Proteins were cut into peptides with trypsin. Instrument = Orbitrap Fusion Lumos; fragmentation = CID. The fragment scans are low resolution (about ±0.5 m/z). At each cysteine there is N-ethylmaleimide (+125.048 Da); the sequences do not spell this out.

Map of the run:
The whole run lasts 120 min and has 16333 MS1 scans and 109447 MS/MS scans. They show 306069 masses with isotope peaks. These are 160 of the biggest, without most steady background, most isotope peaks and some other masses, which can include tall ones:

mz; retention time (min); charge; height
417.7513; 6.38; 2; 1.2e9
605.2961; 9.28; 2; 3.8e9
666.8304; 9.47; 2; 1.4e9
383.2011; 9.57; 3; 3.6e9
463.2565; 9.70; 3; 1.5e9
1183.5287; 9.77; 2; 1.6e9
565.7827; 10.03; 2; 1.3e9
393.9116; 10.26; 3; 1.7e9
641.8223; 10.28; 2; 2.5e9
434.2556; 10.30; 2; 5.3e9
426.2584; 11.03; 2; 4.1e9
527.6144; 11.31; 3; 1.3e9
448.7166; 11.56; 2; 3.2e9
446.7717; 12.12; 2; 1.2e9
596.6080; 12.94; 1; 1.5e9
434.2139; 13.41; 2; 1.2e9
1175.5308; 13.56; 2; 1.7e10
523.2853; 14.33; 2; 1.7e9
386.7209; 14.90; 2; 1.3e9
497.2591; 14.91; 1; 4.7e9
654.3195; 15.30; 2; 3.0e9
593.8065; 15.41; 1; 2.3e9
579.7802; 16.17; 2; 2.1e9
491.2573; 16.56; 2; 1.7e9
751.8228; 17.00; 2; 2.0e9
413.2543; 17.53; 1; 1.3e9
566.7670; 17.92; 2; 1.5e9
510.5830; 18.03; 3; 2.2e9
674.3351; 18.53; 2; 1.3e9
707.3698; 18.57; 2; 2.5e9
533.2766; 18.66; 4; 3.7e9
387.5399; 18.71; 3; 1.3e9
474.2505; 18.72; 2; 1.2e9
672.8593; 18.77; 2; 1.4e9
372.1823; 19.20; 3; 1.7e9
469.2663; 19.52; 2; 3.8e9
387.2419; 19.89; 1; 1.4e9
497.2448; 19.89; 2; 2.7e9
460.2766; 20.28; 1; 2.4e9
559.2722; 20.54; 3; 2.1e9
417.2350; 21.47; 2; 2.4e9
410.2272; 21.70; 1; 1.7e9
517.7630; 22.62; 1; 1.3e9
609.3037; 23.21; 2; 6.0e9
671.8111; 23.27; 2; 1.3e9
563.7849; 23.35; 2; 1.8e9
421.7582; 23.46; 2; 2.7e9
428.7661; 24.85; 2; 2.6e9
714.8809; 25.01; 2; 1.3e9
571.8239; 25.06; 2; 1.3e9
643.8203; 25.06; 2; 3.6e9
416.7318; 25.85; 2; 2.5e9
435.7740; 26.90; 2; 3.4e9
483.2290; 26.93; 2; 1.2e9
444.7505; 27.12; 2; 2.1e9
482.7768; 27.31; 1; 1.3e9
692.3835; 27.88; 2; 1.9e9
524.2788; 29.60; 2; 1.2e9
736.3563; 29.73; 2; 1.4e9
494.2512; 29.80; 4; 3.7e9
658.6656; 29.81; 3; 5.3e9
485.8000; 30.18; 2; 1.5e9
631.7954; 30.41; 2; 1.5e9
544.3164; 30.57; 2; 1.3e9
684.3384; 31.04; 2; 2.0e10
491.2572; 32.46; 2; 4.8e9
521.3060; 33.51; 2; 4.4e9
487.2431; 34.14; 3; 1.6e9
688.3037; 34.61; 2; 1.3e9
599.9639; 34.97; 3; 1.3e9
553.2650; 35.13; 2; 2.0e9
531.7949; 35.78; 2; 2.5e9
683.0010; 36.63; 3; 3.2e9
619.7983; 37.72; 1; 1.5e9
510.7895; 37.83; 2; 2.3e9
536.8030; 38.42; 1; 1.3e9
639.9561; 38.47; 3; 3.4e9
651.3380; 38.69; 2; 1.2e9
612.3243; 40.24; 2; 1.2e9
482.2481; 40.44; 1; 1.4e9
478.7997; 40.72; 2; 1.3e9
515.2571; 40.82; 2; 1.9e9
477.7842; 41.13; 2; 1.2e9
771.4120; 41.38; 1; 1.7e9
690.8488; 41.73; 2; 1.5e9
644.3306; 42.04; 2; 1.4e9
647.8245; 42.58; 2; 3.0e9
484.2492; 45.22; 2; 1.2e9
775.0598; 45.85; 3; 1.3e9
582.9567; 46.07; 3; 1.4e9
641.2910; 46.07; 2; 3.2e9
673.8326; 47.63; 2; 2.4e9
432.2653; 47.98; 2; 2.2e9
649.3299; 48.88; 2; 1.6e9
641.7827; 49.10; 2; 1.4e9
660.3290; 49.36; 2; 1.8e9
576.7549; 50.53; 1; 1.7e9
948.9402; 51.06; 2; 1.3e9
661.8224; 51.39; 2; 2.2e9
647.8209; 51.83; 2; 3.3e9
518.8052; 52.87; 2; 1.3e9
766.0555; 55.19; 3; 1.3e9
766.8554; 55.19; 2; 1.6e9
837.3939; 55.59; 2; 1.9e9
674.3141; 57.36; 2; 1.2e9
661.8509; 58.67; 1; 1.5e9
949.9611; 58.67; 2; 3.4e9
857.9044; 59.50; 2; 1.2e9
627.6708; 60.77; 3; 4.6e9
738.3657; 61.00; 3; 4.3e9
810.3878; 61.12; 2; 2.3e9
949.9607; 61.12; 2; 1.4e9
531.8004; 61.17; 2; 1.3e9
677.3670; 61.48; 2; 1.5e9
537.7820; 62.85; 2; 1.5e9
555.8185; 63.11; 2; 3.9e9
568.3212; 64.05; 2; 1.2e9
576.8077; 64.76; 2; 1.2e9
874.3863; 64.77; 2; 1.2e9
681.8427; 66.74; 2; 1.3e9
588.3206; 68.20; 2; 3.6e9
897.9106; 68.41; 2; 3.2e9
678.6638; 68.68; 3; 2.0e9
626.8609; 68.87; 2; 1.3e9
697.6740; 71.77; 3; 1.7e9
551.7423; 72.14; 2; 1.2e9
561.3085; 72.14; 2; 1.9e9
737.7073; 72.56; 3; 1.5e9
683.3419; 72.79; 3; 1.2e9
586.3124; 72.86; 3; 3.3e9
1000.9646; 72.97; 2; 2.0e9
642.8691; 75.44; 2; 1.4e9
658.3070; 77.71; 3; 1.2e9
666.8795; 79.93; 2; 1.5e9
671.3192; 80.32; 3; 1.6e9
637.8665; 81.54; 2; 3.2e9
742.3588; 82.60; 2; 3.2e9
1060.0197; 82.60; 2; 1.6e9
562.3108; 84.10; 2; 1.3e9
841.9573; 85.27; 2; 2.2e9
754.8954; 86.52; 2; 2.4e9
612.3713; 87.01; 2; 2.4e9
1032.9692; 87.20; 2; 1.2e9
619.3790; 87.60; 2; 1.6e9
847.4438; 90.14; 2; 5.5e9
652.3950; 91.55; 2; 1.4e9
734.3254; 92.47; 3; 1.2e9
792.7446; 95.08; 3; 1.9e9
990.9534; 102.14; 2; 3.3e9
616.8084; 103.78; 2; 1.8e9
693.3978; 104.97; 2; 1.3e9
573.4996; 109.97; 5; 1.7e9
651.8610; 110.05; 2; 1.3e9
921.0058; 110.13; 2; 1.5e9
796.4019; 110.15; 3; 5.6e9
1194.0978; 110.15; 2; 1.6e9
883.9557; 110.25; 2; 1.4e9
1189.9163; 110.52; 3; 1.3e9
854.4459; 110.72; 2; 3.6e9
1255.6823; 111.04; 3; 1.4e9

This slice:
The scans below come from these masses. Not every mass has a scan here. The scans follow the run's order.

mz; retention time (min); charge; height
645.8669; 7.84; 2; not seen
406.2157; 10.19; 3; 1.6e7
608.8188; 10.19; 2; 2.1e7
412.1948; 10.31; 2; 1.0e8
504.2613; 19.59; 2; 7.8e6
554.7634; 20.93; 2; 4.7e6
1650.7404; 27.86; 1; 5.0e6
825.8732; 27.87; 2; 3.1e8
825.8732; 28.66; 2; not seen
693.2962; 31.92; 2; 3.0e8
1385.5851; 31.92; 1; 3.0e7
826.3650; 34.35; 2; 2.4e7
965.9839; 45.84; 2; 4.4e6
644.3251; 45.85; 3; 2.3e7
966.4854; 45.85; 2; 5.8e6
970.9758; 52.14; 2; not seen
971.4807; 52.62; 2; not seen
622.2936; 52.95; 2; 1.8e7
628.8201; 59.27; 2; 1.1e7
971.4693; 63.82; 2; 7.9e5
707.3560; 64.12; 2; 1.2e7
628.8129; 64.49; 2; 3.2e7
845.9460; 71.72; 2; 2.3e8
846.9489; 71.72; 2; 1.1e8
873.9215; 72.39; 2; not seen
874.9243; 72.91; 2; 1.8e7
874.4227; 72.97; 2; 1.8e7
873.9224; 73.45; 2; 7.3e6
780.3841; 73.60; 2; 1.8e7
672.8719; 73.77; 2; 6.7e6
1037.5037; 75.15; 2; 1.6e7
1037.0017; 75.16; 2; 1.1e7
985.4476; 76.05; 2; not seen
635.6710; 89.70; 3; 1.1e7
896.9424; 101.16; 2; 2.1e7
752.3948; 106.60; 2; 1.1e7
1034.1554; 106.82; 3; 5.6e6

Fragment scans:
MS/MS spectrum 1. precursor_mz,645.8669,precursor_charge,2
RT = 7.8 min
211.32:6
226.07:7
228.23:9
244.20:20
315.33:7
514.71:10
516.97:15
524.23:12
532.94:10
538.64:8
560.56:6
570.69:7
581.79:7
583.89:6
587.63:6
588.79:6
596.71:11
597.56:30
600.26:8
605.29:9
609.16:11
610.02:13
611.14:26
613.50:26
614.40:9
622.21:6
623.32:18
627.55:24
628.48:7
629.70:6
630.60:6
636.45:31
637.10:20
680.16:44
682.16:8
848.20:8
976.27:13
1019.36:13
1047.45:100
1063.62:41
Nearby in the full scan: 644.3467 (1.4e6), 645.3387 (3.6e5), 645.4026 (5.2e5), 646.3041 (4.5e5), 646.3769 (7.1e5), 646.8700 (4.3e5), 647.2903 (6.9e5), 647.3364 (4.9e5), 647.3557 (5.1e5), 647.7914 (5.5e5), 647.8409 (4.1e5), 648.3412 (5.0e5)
First choice: ARPAAAAAPAQAPK
Confidence: firm, 99%
Matched peaks:
- 226.07: y2-H2O
- 228.23: b2
- 244.20: y2
- 315.33: y3
- 524.23: b12^2+
- 609.16: b7
- 611.14: y6
- 636.45: precursor-H2O^2+
- 680.16: b8
- 682.16: y7
- 848.20: b10
- 976.27: b11
- 1047.45: b12
- 1063.62: y12

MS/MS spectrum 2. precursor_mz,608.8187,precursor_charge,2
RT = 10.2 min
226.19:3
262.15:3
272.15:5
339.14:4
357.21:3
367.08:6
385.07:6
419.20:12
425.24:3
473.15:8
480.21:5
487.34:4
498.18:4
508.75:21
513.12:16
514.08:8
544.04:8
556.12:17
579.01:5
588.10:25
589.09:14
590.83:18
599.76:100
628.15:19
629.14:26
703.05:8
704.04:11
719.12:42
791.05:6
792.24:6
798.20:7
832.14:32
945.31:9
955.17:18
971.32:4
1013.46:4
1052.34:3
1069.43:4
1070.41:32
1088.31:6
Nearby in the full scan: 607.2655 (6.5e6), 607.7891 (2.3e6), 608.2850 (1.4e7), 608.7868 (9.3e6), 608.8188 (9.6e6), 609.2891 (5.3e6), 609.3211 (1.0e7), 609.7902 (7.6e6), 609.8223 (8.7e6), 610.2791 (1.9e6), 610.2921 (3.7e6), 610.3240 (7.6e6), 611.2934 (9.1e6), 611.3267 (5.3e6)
First choice: EAALLYHSQGK
Confidence: firm, 99%
Matched peaks:
- 272.15: b3
- 357.21: a4
- 367.08: b4-H2O
- 385.07: b4
- 419.20: y4
- 473.15: y8^2+
- 480.21: b5-H2O
- 498.18: b5
- 508.75: y9^2+
- 544.04: y10^2+
- 556.12: y5
- 599.76: precursor-H2O^2+
- 719.12: y6
- 798.20: b7
- 832.14: y7
- 945.31: y8
- 1013.46: b9
- 1052.34: b10-H2O
- 1069.43: y10-H2O
- 1070.41: b10

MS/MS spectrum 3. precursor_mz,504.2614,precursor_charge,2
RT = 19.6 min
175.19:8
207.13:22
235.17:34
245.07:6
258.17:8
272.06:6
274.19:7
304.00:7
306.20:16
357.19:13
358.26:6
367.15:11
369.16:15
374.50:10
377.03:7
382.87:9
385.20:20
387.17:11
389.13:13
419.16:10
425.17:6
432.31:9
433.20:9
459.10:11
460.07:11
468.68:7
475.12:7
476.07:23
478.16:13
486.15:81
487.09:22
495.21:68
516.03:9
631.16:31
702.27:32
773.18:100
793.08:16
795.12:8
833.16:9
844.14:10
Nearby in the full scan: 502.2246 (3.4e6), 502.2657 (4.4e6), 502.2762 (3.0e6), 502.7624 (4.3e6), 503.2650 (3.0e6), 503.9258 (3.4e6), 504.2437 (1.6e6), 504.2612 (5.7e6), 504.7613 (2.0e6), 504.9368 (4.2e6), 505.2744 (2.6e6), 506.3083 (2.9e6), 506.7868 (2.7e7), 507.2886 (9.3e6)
First choice: YAAADEIVR
Confidence: firm, 99%
Matched peaks:
- 175.19: y1
- 207.13: a2
- 235.17: b2
- 274.19: y2
- 306.20: b3
- 369.16: y3-H2O
- 377.03: b4
- 387.17: y3
- 475.12: b5-NH3
- 495.21: precursor-H2O^2+
- 516.03: y4
- 631.16: y5
- 702.27: y6
- 773.18: y7
- 833.16: b8
- 844.14: y8

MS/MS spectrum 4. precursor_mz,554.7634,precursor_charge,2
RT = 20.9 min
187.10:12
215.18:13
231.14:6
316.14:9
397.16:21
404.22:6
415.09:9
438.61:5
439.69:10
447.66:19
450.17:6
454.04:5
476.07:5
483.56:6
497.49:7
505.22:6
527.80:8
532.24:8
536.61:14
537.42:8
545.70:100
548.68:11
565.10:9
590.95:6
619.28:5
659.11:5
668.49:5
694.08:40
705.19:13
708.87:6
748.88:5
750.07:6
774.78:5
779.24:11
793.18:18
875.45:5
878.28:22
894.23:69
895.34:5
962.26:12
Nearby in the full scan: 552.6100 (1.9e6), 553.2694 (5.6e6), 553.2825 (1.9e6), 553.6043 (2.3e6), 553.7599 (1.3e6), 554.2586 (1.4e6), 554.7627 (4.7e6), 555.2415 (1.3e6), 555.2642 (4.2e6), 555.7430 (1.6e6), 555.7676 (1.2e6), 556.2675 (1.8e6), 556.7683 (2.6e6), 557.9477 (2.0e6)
First choice: DVTVEDTAMK
Confidence: firm, 99%
Matched peaks:
- 187.10: a2
- 215.18: b2
- 316.14: b3
- 397.16: b4-H2O or y7^2+
- 415.09: b4
- 438.61: y8-H2O^2+
- 447.66: y8^2+
- 450.17: y4
- 545.70: precursor-H2O^2+
- 565.10: y5
- 659.11: b6
- 694.08: y6
- 793.18: y7
- 894.23: y8
- 895.34: y8 13C
- 962.26: b9

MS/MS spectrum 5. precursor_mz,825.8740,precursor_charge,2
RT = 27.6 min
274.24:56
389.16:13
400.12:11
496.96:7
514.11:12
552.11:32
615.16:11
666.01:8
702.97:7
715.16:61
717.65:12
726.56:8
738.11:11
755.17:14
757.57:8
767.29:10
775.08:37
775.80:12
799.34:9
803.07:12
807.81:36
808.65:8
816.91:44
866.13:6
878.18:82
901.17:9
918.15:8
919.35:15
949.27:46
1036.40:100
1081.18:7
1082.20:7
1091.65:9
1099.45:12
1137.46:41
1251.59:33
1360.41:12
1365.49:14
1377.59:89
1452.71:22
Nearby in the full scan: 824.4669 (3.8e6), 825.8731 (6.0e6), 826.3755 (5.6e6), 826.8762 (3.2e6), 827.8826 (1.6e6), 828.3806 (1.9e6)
First choice: TPSNNTSAYYYDVR
Confidence: firm, 99%
Matched peaks:
- 274.24: y2
- 389.16: y3
- 400.12: b4
- 496.96: b5-NH3
- 514.11: b5
- 552.11: y4
- 615.16: b6
- 715.16: y5
- 755.17: b8-H2O
- 775.08: y13^2+
- 816.91: precursor-H2O^2+
- 878.18: y6
- 918.15: b9-H2O
- 919.35: b9-NH3
- 949.27: y7
- 1036.40: y8
- 1081.18: b10-H2O
- 1082.20: b10-NH3
- 1099.45: b10
- 1137.46: y9
- 1251.59: y10
- 1360.41: b12-NH3
- 1365.49: y11
- 1377.59: b12
- 1452.71: y12

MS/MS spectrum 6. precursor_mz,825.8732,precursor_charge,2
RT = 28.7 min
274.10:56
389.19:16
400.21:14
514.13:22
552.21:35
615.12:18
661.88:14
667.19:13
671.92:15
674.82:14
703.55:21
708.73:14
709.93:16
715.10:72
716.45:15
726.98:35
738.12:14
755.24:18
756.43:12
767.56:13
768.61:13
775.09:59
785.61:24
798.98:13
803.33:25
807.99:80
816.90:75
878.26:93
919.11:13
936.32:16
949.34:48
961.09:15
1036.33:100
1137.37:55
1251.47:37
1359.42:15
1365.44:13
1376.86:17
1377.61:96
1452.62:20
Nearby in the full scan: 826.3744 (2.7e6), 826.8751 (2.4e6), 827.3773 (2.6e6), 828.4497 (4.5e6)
The same precursor as scan 5. Recurring here: that scan's y6, y7, y8, y9, y10, y11, y12 and y13^2+.
First choice: TPSNNTSAYYYDVR
Confidence: firm, 99%
Matched peaks:
- 274.10: y2
- 389.19: y3
- 400.21: b4
- 514.13: b5
- 552.21: y4
- 615.12: b6
- 715.10: y5
- 726.98: y12^2+
- 755.24: b8-H2O
- 775.09: y13^2+
- 816.90: precursor-H2O^2+
- 878.26: y6
- 936.32: b9
- 949.34: y7
- 1036.33: y8
- 1137.37: y9
- 1251.47: y10
- 1359.42: b12-H2O
- 1365.44: y11
- 1377.61: b12
- 1452.62: y12

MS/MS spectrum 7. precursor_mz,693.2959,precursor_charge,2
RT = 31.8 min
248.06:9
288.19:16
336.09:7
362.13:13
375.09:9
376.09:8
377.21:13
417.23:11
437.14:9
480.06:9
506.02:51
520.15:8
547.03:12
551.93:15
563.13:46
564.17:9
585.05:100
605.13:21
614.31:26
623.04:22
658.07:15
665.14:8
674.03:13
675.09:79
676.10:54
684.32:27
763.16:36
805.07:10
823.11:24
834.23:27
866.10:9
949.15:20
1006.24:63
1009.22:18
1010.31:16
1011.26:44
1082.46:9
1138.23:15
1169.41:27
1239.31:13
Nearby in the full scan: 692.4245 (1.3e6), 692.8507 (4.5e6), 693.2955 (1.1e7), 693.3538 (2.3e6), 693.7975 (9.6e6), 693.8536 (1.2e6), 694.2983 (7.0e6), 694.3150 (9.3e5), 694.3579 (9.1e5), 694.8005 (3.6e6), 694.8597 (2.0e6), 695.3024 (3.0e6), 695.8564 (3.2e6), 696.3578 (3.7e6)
First choice: DTYGDAAEWETK
Confidence: firm, 99%
Matched peaks:
- 248.06: y2
- 377.21: y3
- 437.14: b4
- 551.93: b5
- 563.13: y4
- 564.17: y4 13C
- 585.05: y10^2+
- 605.13: b6-H2O
- 623.04: b6
- 675.09: y5-NH3
- 684.32: precursor-H2O^2+
- 763.16: y6
- 805.07: b8-H2O
- 823.11: b8
- 834.23: y7
- 949.15: y8
- 1006.24: y9
- 1009.22: b9
- 1138.23: b10
- 1169.41: y10
- 1239.31: b11

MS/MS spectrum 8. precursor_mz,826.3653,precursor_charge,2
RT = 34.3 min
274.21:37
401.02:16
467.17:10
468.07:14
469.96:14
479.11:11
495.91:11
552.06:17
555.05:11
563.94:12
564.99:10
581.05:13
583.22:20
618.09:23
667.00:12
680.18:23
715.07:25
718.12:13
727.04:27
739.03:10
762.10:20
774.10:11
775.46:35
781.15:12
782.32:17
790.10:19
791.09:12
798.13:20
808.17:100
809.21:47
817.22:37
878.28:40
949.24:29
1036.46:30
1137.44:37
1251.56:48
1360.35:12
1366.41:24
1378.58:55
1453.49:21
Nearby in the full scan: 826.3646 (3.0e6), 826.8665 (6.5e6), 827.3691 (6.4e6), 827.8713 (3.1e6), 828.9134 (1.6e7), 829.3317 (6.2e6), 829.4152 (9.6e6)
Compared with scan 5, this peptide measures about 0.98 Da heavier. Shared peaks include scan 5's y2, y4, y5, y6, y7, y8, y9 and y10.
First choice: TPSN(+0.98)NTSAYYYDVR
Confidence: good, 85%
Could also be: TPSNN(+0.98)TSAYYYDVR - speculative, 10%
Positional isomers that this scan does not fully resolve.
Matched peaks for the leading candidate:
- 274.21: y2
- 401.02: b4
- 552.06: y4
- 715.07: y5
- 774.10: b8
- 817.22: precursor-H2O^2+
- 878.28: y6
- 949.24: y7
- 1036.46: y8
- 1137.44: y9
- 1251.56: y10
- 1360.35: b12-H2O
- 1366.41: y11
- 1378.58: b12
- 1453.49: y12

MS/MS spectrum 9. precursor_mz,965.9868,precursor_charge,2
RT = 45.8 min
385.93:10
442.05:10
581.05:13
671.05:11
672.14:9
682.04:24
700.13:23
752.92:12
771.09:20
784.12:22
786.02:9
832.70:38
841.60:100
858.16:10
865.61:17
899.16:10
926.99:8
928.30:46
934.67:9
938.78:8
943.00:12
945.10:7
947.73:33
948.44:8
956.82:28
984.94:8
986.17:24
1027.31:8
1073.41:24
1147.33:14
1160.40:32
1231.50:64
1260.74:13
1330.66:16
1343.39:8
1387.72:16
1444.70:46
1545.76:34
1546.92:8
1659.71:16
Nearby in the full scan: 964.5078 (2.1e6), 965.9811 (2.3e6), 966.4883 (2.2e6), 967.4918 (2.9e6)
First choice: TFHTGGVASSSDITQGLPR
Confidence: firm, 99%
Matched peaks:
- 385.93: b3
- 442.05: y4
- 581.05: y11^2+
- 671.05: y6
- 682.04: b7-H2O
- 700.13: b7
- 771.09: b8
- 784.12: y7
- 841.60: y17^2+
- 858.16: b9
- 899.16: y8
- 945.10: b10
- 956.82: precursor-H2O^2+
- 986.17: y9
- 1073.41: y10
- 1147.33: b12
- 1160.40: y11
- 1231.50: y12
- 1330.66: y13
- 1343.39: b14-H2O
- 1387.72: y14
- 1444.70: y15
- 1545.76: y16
- 1546.92: y16 13C
- 1659.71: b17

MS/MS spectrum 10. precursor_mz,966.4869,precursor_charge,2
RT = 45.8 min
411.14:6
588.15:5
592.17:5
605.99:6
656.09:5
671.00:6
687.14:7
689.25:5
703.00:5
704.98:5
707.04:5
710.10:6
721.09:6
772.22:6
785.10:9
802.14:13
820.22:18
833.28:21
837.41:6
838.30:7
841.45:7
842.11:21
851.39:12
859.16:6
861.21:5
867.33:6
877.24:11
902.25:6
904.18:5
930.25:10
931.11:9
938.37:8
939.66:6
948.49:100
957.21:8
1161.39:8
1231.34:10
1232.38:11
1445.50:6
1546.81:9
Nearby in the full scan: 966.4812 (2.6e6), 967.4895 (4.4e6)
First choice: TFHTGGVASSSDITQGLPR picked at isotope +1
Confidence: tentative, 55%
Matched peaks:
- 671.00: y6
- 842.11: y17^2+
- 1231.34: y12
- 1232.38: a13

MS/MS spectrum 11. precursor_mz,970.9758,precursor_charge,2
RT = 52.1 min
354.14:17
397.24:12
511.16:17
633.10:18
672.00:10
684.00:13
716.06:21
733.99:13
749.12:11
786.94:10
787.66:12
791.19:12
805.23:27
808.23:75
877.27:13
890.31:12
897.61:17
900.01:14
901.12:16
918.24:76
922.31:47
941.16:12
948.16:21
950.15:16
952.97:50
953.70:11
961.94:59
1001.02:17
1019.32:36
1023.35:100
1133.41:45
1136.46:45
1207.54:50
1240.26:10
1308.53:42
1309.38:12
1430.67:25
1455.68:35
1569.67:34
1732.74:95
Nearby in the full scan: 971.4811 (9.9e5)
First choice: HAYNFTAITNPTVNSYK
Confidence: firm, 99%
Matched peaks:
- 354.14: b3-H2O
- 397.24: y3
- 511.16: y4
- 633.10: b5
- 716.06: b6-H2O or b13^2+
- 791.19: y7-NH3
- 805.23: b7
- 808.23: y7
- 890.31: a8
- 918.24: b8
- 922.31: y8
- 961.94: precursor-H2O^2+
- 1019.32: b9
- 1023.35: y9
- 1133.41: b10
- 1136.46: y10
- 1207.54: y11
- 1308.53: y12
- 1309.38: y12 13C
- 1430.67: b13
- 1455.68: y13
- 1569.67: y14
- 1732.74: y15

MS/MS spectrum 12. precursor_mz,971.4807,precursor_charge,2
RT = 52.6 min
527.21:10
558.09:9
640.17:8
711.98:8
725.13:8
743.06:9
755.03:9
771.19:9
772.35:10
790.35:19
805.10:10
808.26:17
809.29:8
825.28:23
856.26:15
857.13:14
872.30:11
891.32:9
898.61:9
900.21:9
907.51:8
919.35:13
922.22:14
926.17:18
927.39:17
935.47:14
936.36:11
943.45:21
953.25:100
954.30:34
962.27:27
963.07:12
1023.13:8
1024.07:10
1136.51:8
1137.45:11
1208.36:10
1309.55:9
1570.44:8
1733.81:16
First choice: HAYNFTAITNPTVNSYK picked at isotope +1
Confidence: fair, 80%
Matched peaks:
- 790.35: y7-H2O
- 805.10: b7
- 808.26: y7
- 809.29: y7 13C
- 900.21: b8-H2O
- 922.22: y8
- 1023.13: y9
- 1136.51: y10

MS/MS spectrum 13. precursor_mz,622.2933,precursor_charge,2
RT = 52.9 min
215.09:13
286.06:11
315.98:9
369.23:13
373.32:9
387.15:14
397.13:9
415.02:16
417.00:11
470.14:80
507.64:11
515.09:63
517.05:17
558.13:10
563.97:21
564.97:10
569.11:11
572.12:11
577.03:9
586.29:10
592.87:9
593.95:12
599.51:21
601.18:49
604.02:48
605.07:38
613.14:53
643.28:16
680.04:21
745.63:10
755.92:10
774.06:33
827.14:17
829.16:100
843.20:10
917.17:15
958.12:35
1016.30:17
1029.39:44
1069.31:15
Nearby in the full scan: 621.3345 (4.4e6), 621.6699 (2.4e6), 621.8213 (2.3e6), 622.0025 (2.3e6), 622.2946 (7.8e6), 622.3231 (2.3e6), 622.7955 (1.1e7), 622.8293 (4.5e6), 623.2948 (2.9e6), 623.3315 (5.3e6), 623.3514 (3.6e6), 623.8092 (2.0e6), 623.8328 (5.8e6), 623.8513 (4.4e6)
First choice: VDAECMPVVR
Confidence: firm, 99%
Matched peaks:
- 215.09: b2
- 286.06: b3
- 373.32: y3
- 387.15: a4
- 397.13: b4-H2O
- 415.02: b4
- 470.14: y4
- 515.09: y8^2+
- 601.18: y5
- 613.14: precursor-H2O^2+
- 643.28: b5
- 774.06: b6
- 829.16: y6
- 843.20: a7
- 958.12: y7
- 1029.39: y8
- 1069.31: b9

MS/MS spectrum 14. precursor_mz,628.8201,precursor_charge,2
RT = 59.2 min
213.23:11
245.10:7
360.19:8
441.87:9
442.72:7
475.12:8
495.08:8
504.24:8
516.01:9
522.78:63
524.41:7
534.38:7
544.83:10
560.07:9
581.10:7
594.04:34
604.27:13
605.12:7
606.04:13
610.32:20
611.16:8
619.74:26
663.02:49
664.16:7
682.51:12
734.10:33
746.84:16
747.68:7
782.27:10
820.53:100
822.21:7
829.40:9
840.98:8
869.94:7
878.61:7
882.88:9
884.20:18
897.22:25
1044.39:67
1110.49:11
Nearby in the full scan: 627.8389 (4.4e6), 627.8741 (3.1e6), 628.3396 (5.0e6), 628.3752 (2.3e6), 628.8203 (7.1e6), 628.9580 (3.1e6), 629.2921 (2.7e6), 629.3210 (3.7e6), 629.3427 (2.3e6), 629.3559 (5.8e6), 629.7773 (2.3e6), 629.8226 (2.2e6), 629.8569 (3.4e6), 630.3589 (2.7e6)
First choice: LVFYAGMDNVK
Confidence: firm, 99%
Matched peaks:
- 213.23: b2
- 360.19: y3 or b3
- 475.12: y4
- 495.08: a4
- 522.78: y9^2+
- 594.04: b5
- 606.04: y5
- 619.74: precursor-H2O^2+
- 663.02: y6
- 664.16: y6 13C
- 734.10: y7
- 782.27: b7
- 897.22: y8 or b8
- 1044.39: y9
- 1110.49: b10

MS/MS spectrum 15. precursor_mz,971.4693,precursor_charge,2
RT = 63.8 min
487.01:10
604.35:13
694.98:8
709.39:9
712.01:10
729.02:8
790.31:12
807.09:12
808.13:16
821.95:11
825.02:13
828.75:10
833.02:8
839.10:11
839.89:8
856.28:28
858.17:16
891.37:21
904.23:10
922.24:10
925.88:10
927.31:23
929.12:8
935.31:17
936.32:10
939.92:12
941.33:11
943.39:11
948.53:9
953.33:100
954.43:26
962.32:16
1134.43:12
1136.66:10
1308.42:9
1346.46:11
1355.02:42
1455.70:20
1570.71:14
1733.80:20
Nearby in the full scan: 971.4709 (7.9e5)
First choice: HAYN(+0.98)FTAITNPTVNSYK
Confidence: firm, 98%
Matched peaks:
- 487.01: b4
- 604.35: y11^2+
- 790.31: y7-H2O
- 891.37: a8
- 962.32: precursor-H2O^2+
- 1134.43: b10
- 1136.66: y10
- 1455.70: y13
- 1570.71: y14
- 1733.80: y15

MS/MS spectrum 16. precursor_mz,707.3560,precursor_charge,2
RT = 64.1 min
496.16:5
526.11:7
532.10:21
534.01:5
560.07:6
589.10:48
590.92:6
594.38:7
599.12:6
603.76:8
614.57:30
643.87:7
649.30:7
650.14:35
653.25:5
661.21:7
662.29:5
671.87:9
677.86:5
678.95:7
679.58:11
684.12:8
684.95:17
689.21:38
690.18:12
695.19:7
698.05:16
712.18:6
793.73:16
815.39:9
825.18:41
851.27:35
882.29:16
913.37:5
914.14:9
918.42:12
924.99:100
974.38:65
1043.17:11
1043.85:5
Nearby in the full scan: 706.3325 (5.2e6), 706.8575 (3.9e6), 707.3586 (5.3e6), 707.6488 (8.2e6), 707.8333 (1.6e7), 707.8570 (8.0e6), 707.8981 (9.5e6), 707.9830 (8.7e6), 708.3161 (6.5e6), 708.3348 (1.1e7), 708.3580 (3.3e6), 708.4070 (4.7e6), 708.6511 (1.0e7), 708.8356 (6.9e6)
First choice: GDVVCIIGPSGSGK
Confidence: good, 90%
Matched peaks:
- 532.10: y6
- 589.10: y7
- 599.12: b5
- 678.95: y13^2+
- 684.12: a6 or y8-H2O
- 698.05: precursor-H2O^2+
- 712.18: b6
- 815.39: y9
- 825.18: b7
- 882.29: b8
- 1043.17: y10

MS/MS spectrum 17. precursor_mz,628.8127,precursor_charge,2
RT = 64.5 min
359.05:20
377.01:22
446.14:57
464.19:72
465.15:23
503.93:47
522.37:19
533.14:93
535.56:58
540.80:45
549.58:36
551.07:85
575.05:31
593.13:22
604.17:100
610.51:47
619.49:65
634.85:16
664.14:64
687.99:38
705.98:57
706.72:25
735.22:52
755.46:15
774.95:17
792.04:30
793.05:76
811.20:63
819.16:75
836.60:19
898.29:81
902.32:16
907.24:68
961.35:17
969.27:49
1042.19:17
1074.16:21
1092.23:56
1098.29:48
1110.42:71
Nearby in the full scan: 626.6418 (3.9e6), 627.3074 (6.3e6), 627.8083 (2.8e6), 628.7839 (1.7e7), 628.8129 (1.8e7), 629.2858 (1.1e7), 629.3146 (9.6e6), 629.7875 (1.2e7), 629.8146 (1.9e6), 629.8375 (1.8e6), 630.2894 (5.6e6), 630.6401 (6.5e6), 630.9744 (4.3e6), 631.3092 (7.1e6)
First choice: SAEASFLSSMVK
Confidence: firm, 99%
Matched peaks:
- 359.05: b4
- 377.01: y3
- 446.14: b5
- 464.19: y4
- 465.15: y4 13C
- 549.58: y10^2+
- 551.07: y5
- 575.05: b6-H2O
- 593.13: b6
- 619.49: precursor-H2O^2+
- 664.14: y6
- 705.98: b7
- 793.05: b8
- 811.20: y7
- 898.29: y8
- 969.27: y9
- 1098.29: y10
- 1110.42: b11

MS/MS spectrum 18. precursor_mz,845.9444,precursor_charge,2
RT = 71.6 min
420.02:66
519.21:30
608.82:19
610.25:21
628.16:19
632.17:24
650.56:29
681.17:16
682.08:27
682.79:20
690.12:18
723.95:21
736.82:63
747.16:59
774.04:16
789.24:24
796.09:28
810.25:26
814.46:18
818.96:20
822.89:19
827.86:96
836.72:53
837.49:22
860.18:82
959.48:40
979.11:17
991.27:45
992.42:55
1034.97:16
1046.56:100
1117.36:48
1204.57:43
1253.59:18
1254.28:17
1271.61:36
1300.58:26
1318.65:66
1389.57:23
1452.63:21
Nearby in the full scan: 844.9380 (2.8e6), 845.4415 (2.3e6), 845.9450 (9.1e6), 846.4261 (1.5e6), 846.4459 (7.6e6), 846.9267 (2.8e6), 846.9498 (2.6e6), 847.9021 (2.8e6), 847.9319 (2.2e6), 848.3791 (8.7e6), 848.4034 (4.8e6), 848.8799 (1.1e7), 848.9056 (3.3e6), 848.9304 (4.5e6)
First choice: VTTANSASVLDIVSADK
Confidence: firm, 99%
Matched peaks:
- 420.02: y4
- 519.21: y5
- 628.16: b7-NH3
- 632.17: y6
- 747.16: y7
- 836.72: precursor-H2O^2+
- 860.18: y8
- 959.48: y9
- 1046.56: y10
- 1117.36: y11
- 1204.57: y12
- 1253.59: b13-H2O
- 1271.61: b13
- 1300.58: y13-H2O
- 1318.65: y13
- 1389.57: y14

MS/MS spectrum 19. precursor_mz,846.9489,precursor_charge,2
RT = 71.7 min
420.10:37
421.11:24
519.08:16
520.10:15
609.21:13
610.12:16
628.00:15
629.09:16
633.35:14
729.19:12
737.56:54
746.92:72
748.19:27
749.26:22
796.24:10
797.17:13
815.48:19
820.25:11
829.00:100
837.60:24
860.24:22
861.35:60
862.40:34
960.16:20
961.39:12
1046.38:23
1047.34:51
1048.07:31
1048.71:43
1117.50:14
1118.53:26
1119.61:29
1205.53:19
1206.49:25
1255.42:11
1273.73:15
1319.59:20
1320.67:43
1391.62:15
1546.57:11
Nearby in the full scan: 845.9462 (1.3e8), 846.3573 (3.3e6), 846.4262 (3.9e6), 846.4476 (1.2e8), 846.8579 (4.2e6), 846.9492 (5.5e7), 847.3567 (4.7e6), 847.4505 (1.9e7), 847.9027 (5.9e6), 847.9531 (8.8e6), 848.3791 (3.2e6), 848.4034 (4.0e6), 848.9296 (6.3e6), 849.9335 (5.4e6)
First choice: VTTANSASVLDIVSADK picked at isotope +2
Confidence: fair, 70%
Matched peaks:
- 420.10: y4
- 519.08: y5
- 628.00: b7-NH3
- 729.19: y7-H2O
- 746.92: y7
- 796.24: y16^2+
- 837.60: precursor-NH3^2+
- 860.24: y8
- 1046.38: y10
- 1117.50: y11

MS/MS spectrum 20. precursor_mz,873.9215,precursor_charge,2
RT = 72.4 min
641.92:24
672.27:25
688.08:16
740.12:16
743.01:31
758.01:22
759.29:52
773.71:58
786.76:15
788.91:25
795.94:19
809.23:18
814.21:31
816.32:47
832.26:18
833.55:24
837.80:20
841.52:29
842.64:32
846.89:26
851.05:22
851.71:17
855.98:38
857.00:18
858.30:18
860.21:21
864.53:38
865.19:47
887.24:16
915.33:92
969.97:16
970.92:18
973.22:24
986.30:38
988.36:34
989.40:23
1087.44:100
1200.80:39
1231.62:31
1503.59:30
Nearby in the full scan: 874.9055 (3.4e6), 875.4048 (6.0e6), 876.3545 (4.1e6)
First choice: AEGTGMITAGVSYTFGGK
Confidence: good, 90%
Matched peaks:
- 672.27: y6
- 759.29: y7
- 773.71: y16^2+
- 832.26: b9
- 858.30: y8
- 865.19: precursor-H2O^2+
- 915.33: y9
- 986.30: y10
- 988.36: b11
- 989.40: b11 13C
- 1087.44: y11

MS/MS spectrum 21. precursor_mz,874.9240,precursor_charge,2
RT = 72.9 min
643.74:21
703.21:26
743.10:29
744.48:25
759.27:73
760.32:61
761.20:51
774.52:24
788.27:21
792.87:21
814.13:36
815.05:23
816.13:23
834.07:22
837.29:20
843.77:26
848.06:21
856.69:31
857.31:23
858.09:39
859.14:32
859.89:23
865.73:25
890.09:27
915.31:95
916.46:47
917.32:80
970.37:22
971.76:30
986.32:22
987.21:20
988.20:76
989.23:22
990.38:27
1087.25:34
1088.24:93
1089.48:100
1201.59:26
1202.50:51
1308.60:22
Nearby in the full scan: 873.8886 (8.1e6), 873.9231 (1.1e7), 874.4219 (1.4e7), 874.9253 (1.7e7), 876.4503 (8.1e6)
First choice: AEGTGMITAGVSYTFGGK picked at isotope +2
Confidence: good, 85%
Matched peaks:
- 743.10: b8-H2O
- 759.27: y7
- 814.13: b9-H2O
- 815.05: b9-H2O 13C
- 858.09: y8
- 915.31: y9
- 916.46: y9 13C
- 970.37: b11-H2O
- 986.32: y10
- 988.20: b11
- 989.23: b11 13C
- 1087.25: y11

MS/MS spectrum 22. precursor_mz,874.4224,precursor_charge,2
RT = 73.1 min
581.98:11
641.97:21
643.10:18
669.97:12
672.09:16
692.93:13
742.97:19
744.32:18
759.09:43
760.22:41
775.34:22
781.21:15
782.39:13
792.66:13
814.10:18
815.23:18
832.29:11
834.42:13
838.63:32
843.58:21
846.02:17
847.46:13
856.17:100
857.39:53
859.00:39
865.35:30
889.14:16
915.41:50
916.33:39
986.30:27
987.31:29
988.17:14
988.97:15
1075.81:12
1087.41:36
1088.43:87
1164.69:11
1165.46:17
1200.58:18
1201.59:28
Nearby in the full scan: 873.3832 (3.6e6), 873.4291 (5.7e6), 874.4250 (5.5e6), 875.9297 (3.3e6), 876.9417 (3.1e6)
First choice: AEGTGMITAGVSYTFGGK picked at isotope +1
Confidence: good, 90%
Matched peaks:
- 672.09: y6
- 759.09: y7
- 832.29: b9
- 838.63: y17^2+
- 889.14: b10
- 915.41: y9
- 986.30: y10
- 1087.41: y11
- 1200.58: y12

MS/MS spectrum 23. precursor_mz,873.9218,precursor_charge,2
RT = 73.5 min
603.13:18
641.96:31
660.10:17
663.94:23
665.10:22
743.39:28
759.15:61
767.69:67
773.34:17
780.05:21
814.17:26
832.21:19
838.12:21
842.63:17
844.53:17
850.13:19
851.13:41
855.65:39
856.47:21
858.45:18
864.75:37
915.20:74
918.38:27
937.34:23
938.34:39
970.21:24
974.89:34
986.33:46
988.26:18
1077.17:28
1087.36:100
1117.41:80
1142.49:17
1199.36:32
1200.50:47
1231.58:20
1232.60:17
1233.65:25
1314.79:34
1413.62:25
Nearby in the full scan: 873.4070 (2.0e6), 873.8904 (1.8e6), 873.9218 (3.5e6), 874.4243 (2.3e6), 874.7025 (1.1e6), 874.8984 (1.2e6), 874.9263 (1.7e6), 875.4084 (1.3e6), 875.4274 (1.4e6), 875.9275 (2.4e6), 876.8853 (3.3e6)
Same precursor as scan 20. The peaks in common include scan 20's b9, b11, y7, y8, y9, y10 and y11.
First choice: AEGTGMITAGVSYTFGGK
Confidence: good, 90%
Matched peaks:
- 660.10: b7
- 759.15: y7
- 814.17: b9-H2O
- 832.21: b9
- 858.45: y8
- 864.75: precursor-H2O^2+
- 915.20: y9
- 986.33: y10
- 988.26: b11
- 1087.36: y11
- 1200.50: y12

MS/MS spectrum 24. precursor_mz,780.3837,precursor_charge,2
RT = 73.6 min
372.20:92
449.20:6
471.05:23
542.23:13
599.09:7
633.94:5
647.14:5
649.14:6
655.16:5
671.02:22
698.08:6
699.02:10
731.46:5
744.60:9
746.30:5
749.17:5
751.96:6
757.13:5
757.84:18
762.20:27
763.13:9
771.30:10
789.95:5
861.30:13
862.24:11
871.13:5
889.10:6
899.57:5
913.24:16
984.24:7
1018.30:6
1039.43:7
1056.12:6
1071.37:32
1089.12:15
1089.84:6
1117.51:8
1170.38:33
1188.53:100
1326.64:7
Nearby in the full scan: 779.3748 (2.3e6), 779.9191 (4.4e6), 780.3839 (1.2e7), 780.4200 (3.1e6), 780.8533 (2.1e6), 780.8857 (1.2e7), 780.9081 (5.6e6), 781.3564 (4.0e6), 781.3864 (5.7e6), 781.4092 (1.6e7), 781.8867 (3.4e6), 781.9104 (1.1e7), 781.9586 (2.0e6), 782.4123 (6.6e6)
First choice: EDLMSAELEAVPAGK
Confidence: firm, 99%
Matched peaks:
- 372.20: y4
- 471.05: y5 or b4-H2O
- 542.23: y6
- 647.14: b6
- 649.14: y13-H2O^2+
- 671.02: y7
- 771.30: precursor-H2O^2+
- 861.30: a8
- 871.13: b8-H2O
- 889.10: b8
- 913.24: y9
- 984.24: y10
- 1018.30: b9
- 1071.37: y11
- 1089.12: b10
- 1170.38: b11-H2O
- 1188.53: b11

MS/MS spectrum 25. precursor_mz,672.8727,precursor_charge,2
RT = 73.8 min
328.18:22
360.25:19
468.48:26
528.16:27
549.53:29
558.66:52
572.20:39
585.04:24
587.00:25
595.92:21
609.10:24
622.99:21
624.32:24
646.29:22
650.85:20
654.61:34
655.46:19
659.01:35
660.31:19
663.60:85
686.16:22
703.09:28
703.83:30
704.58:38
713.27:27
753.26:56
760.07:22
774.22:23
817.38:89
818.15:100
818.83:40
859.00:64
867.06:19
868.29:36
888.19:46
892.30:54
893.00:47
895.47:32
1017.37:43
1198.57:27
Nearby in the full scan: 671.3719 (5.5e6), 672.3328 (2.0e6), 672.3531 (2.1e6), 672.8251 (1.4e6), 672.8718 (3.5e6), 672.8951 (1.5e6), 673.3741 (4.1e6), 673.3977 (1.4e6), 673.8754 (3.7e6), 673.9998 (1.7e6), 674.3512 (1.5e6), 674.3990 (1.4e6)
First choice: DIVEAGTSLVAAAK
Confidence: firm, 99%
Matched peaks:
- 328.18: b3
- 360.25: y4
- 528.16: b5
- 558.66: y12^2+
- 572.20: y6
- 585.04: b6
- 659.01: y7
- 663.60: precursor-H2O^2+
- 686.16: b7
- 760.07: y8
- 817.38: y9
- 868.29: b9-H2O
- 888.19: y10
- 1017.37: y11
- 1198.57: b13

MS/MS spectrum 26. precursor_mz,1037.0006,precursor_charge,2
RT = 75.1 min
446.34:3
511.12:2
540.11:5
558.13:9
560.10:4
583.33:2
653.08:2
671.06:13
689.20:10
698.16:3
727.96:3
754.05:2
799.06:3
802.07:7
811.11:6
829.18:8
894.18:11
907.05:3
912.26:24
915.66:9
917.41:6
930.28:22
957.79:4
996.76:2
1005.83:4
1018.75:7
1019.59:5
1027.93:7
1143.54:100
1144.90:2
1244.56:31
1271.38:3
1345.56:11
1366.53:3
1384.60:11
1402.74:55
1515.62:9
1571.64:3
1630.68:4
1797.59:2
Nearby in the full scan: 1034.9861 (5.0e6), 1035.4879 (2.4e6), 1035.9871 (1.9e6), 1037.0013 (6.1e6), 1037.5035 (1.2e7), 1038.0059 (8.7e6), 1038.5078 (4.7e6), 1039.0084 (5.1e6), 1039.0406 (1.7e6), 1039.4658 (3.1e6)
First choice: IEAEDIGTTPEDIENGITR
Confidence: firm, 99%
Matched peaks:
- 446.34: y4
- 540.11: b5-H2O
- 558.13: b5
- 560.10: y5
- 653.08: b6-H2O
- 671.06: b6
- 689.20: y6
- 811.11: b8-H2O
- 829.18: b8
- 907.05: y17-H2O^2+
- 912.26: b9-H2O
- 915.66: y17^2+
- 917.41: y8
- 930.28: b9
- 1027.93: precursor-H2O^2+
- 1143.54: y10
- 1244.56: y11
- 1271.38: b12
- 1345.56: y12
- 1366.53: b13-H2O
- 1384.60: b13
- 1402.74: y13
- 1515.62: y14
- 1630.68: y15
- 1797.59: b17

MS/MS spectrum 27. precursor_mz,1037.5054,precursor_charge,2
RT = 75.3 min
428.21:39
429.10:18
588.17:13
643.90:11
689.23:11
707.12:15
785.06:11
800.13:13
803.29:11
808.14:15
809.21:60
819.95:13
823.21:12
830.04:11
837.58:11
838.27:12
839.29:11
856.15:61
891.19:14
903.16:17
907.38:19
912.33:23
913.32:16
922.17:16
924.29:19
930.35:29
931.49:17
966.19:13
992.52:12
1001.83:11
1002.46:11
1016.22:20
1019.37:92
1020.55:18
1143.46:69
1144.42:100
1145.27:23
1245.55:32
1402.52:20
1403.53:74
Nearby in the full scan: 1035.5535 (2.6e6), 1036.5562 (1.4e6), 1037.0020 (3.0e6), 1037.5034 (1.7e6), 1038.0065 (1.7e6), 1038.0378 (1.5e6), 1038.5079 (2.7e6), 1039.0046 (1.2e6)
First choice: IEAEDIGTTPEDIENGITR picked at isotope +1
Confidence: tentative, 40%
Could also be: IEAEDIGTTPEDIEN(+0.98)GITR - speculative, 20%
Either deamidation, or the instrument picked a heavier isotope.
Matched peaks for the leading candidate:
- 428.21: y4-H2O
- 689.23: y6
- 912.33: b9-H2O
- 913.32: b9-H2O 13C
- 930.35: b9
- 931.49: b9 13C
- 1143.46: y10
- 1402.52: y13

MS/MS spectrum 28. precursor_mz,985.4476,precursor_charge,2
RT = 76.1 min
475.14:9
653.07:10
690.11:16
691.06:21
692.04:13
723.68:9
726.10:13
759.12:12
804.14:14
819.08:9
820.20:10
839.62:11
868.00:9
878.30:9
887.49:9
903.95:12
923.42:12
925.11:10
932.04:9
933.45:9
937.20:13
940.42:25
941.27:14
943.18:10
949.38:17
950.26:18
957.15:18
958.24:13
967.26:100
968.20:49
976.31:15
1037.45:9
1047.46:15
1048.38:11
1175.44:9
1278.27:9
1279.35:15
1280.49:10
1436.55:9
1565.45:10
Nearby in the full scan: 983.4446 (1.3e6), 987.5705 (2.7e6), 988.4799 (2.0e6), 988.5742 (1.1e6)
First choice: unassigned

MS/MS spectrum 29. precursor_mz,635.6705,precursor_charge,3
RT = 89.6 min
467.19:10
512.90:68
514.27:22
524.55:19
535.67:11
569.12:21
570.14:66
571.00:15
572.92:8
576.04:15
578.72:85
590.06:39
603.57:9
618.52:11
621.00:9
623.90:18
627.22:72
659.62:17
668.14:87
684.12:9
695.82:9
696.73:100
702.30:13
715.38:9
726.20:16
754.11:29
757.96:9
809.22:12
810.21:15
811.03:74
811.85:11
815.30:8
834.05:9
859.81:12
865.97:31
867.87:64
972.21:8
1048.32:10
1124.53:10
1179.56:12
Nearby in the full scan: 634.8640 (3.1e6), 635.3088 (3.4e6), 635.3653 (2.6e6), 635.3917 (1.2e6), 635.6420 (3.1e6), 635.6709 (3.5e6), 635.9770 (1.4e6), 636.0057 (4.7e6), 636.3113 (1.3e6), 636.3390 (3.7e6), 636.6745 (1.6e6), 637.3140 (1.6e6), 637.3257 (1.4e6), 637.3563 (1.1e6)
First choice: HINVLGEAVDMVGGPQIR
Confidence: firm, 99%
Matched peaks:
- 467.19: b9^2+
- 512.90: y4
- 524.55: b10^2+
- 570.14: y5
- 571.00: y5 13C
- 590.06: b11^2+
- 627.22: y6
- 668.14: b13^2+
- 696.73: b14^2+
- 726.20: y7
- 809.22: b16^2+
- 865.97: b17^2+
- 972.21: y9
- 1048.32: b10
- 1179.56: b11

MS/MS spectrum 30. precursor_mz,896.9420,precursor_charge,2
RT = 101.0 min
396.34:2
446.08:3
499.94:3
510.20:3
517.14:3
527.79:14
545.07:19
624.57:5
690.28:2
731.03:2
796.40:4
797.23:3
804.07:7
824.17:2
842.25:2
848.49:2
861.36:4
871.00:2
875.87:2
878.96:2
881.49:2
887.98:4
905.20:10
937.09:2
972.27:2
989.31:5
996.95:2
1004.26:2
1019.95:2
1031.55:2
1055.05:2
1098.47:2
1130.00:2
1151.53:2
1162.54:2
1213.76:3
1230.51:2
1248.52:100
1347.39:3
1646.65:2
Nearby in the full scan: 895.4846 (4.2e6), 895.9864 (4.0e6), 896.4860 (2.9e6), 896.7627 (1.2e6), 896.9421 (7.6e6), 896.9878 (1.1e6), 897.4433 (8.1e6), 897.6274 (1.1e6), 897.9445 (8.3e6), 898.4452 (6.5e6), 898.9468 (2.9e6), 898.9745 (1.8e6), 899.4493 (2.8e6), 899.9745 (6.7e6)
First choice: SLMNVPFVTGDADLDAK
Confidence: firm, 99%
Matched peaks:
- 517.14: a5
- 527.79: b5-NH3
- 545.07: b5
- 624.57: y12^2+
- 804.07: y8
- 905.20: y9
- 972.27: b9-NH3
- 989.31: b9
- 1004.26: y10
- 1230.51: y12-H2O
- 1248.52: y12
- 1646.65: b16

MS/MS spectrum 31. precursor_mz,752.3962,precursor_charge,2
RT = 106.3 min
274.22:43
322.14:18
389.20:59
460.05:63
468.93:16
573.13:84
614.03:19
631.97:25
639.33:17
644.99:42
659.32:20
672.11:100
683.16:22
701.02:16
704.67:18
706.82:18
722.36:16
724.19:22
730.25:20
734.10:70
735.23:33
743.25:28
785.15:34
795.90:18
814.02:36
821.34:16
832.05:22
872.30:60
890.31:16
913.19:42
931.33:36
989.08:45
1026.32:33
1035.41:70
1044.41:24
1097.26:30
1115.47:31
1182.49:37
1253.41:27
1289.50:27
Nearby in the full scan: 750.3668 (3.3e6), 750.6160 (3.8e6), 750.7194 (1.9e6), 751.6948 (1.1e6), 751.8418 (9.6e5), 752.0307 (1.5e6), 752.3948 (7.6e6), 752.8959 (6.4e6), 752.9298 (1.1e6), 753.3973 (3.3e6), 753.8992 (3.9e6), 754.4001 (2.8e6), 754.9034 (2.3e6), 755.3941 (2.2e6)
First choice: SYAFYSIVIADVR
Confidence: firm, 99%
Matched peaks:
- 274.22: y2
- 322.14: b3
- 389.20: y3
- 460.05: y4
- 468.93: b4
- 573.13: y5
- 614.03: b5-H2O
- 631.97: b5
- 672.11: y6
- 701.02: b6-H2O
- 743.25: precursor-H2O^2+
- 785.15: y7
- 832.05: b7
- 872.30: y8
- 913.19: b8-H2O
- 931.33: b8
- 1026.32: b9-H2O
- 1035.41: y9
- 1044.41: b9
- 1115.47: b10
- 1182.49: y10
- 1253.41: y11

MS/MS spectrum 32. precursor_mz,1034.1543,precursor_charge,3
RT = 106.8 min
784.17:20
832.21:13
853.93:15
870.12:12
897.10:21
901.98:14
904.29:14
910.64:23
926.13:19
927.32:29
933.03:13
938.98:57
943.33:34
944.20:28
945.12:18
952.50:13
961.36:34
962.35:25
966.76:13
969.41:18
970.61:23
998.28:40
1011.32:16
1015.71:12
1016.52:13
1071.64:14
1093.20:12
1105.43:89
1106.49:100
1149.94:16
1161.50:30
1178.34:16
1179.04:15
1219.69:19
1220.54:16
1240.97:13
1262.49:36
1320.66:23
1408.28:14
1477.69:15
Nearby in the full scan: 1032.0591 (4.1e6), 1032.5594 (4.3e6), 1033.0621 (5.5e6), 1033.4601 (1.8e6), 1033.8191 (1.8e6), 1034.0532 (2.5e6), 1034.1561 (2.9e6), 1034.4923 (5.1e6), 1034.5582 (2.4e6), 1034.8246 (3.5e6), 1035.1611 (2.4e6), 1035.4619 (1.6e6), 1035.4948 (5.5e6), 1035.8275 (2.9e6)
First choice: TGNFTVGDLGHYNTFTITYTINTSGYDK
Confidence: good, 90%
Matched peaks:
- 784.17: y7
- 897.10: y8
- 943.33: y25^3+
- 961.36: b18-H2O^2+
- 970.61: b18^2+
- 998.28: y9
- 1149.94: b21-H2O^2+
- 1161.50: y10
- 1240.97: y22^2+
- 1262.49: y11 or b12
- 1477.69: b27^2+ or b14

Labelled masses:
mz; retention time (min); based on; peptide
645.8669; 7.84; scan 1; ARPAAAAAPAQAPK
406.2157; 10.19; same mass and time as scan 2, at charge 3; EAALLYHSQGK
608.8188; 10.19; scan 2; EAALLYHSQGK
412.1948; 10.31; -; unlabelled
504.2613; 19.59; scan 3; YAAADEIVR
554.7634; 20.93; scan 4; DVTVEDTAMK
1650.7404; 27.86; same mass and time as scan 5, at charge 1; TPSNNTSAYYYDVR
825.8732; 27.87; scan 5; TPSNNTSAYYYDVR
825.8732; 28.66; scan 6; TPSNNTSAYYYDVR
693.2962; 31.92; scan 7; DTYGDAAEWETK
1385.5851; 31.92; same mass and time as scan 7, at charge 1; DTYGDAAEWETK
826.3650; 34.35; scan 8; TPSN(+0.98)NTSAYYYDVR (site uncertain)
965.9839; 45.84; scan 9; TFHTGGVASSSDITQGLPR
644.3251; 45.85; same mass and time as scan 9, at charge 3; TFHTGGVASSSDITQGLPR
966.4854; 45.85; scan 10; TFHTGGVASSSDITQGLPR picked at isotope +1 (uncertain)
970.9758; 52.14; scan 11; HAYNFTAITNPTVNSYK
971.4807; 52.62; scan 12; HAYNFTAITNPTVNSYK picked at isotope +1 (uncertain)
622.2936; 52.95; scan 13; VDAECMPVVR
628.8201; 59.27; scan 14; LVFYAGMDNVK
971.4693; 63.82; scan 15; HAYN(+0.98)FTAITNPTVNSYK
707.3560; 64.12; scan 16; GDVVCIIGPSGSGK
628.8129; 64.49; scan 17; SAEASFLSSMVK
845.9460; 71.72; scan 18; VTTANSASVLDIVSADK
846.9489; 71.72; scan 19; VTTANSASVLDIVSADK picked at isotope +2 (uncertain)
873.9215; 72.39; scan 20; AEGTGMITAGVSYTFGGK
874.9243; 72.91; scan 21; AEGTGMITAGVSYTFGGK picked at isotope +2
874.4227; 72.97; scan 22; AEGTGMITAGVSYTFGGK picked at isotope +1
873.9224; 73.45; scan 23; AEGTGMITAGVSYTFGGK
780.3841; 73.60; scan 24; EDLMSAELEAVPAGK
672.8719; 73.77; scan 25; DIVEAGTSLVAAAK
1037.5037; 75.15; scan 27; IEAEDIGTTPEDIENGITR picked at isotope +1 (only a guess)
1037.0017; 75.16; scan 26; IEAEDIGTTPEDIENGITR
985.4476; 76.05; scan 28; unlabelled
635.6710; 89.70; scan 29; HINVLGEAVDMVGGPQIR
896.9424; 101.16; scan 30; SLMNVPFVTGDADLDAK
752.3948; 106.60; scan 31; SYAFYSIVIADVR
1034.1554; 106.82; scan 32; TGNFTVGDLGHYNTFTITYTINTSGYDK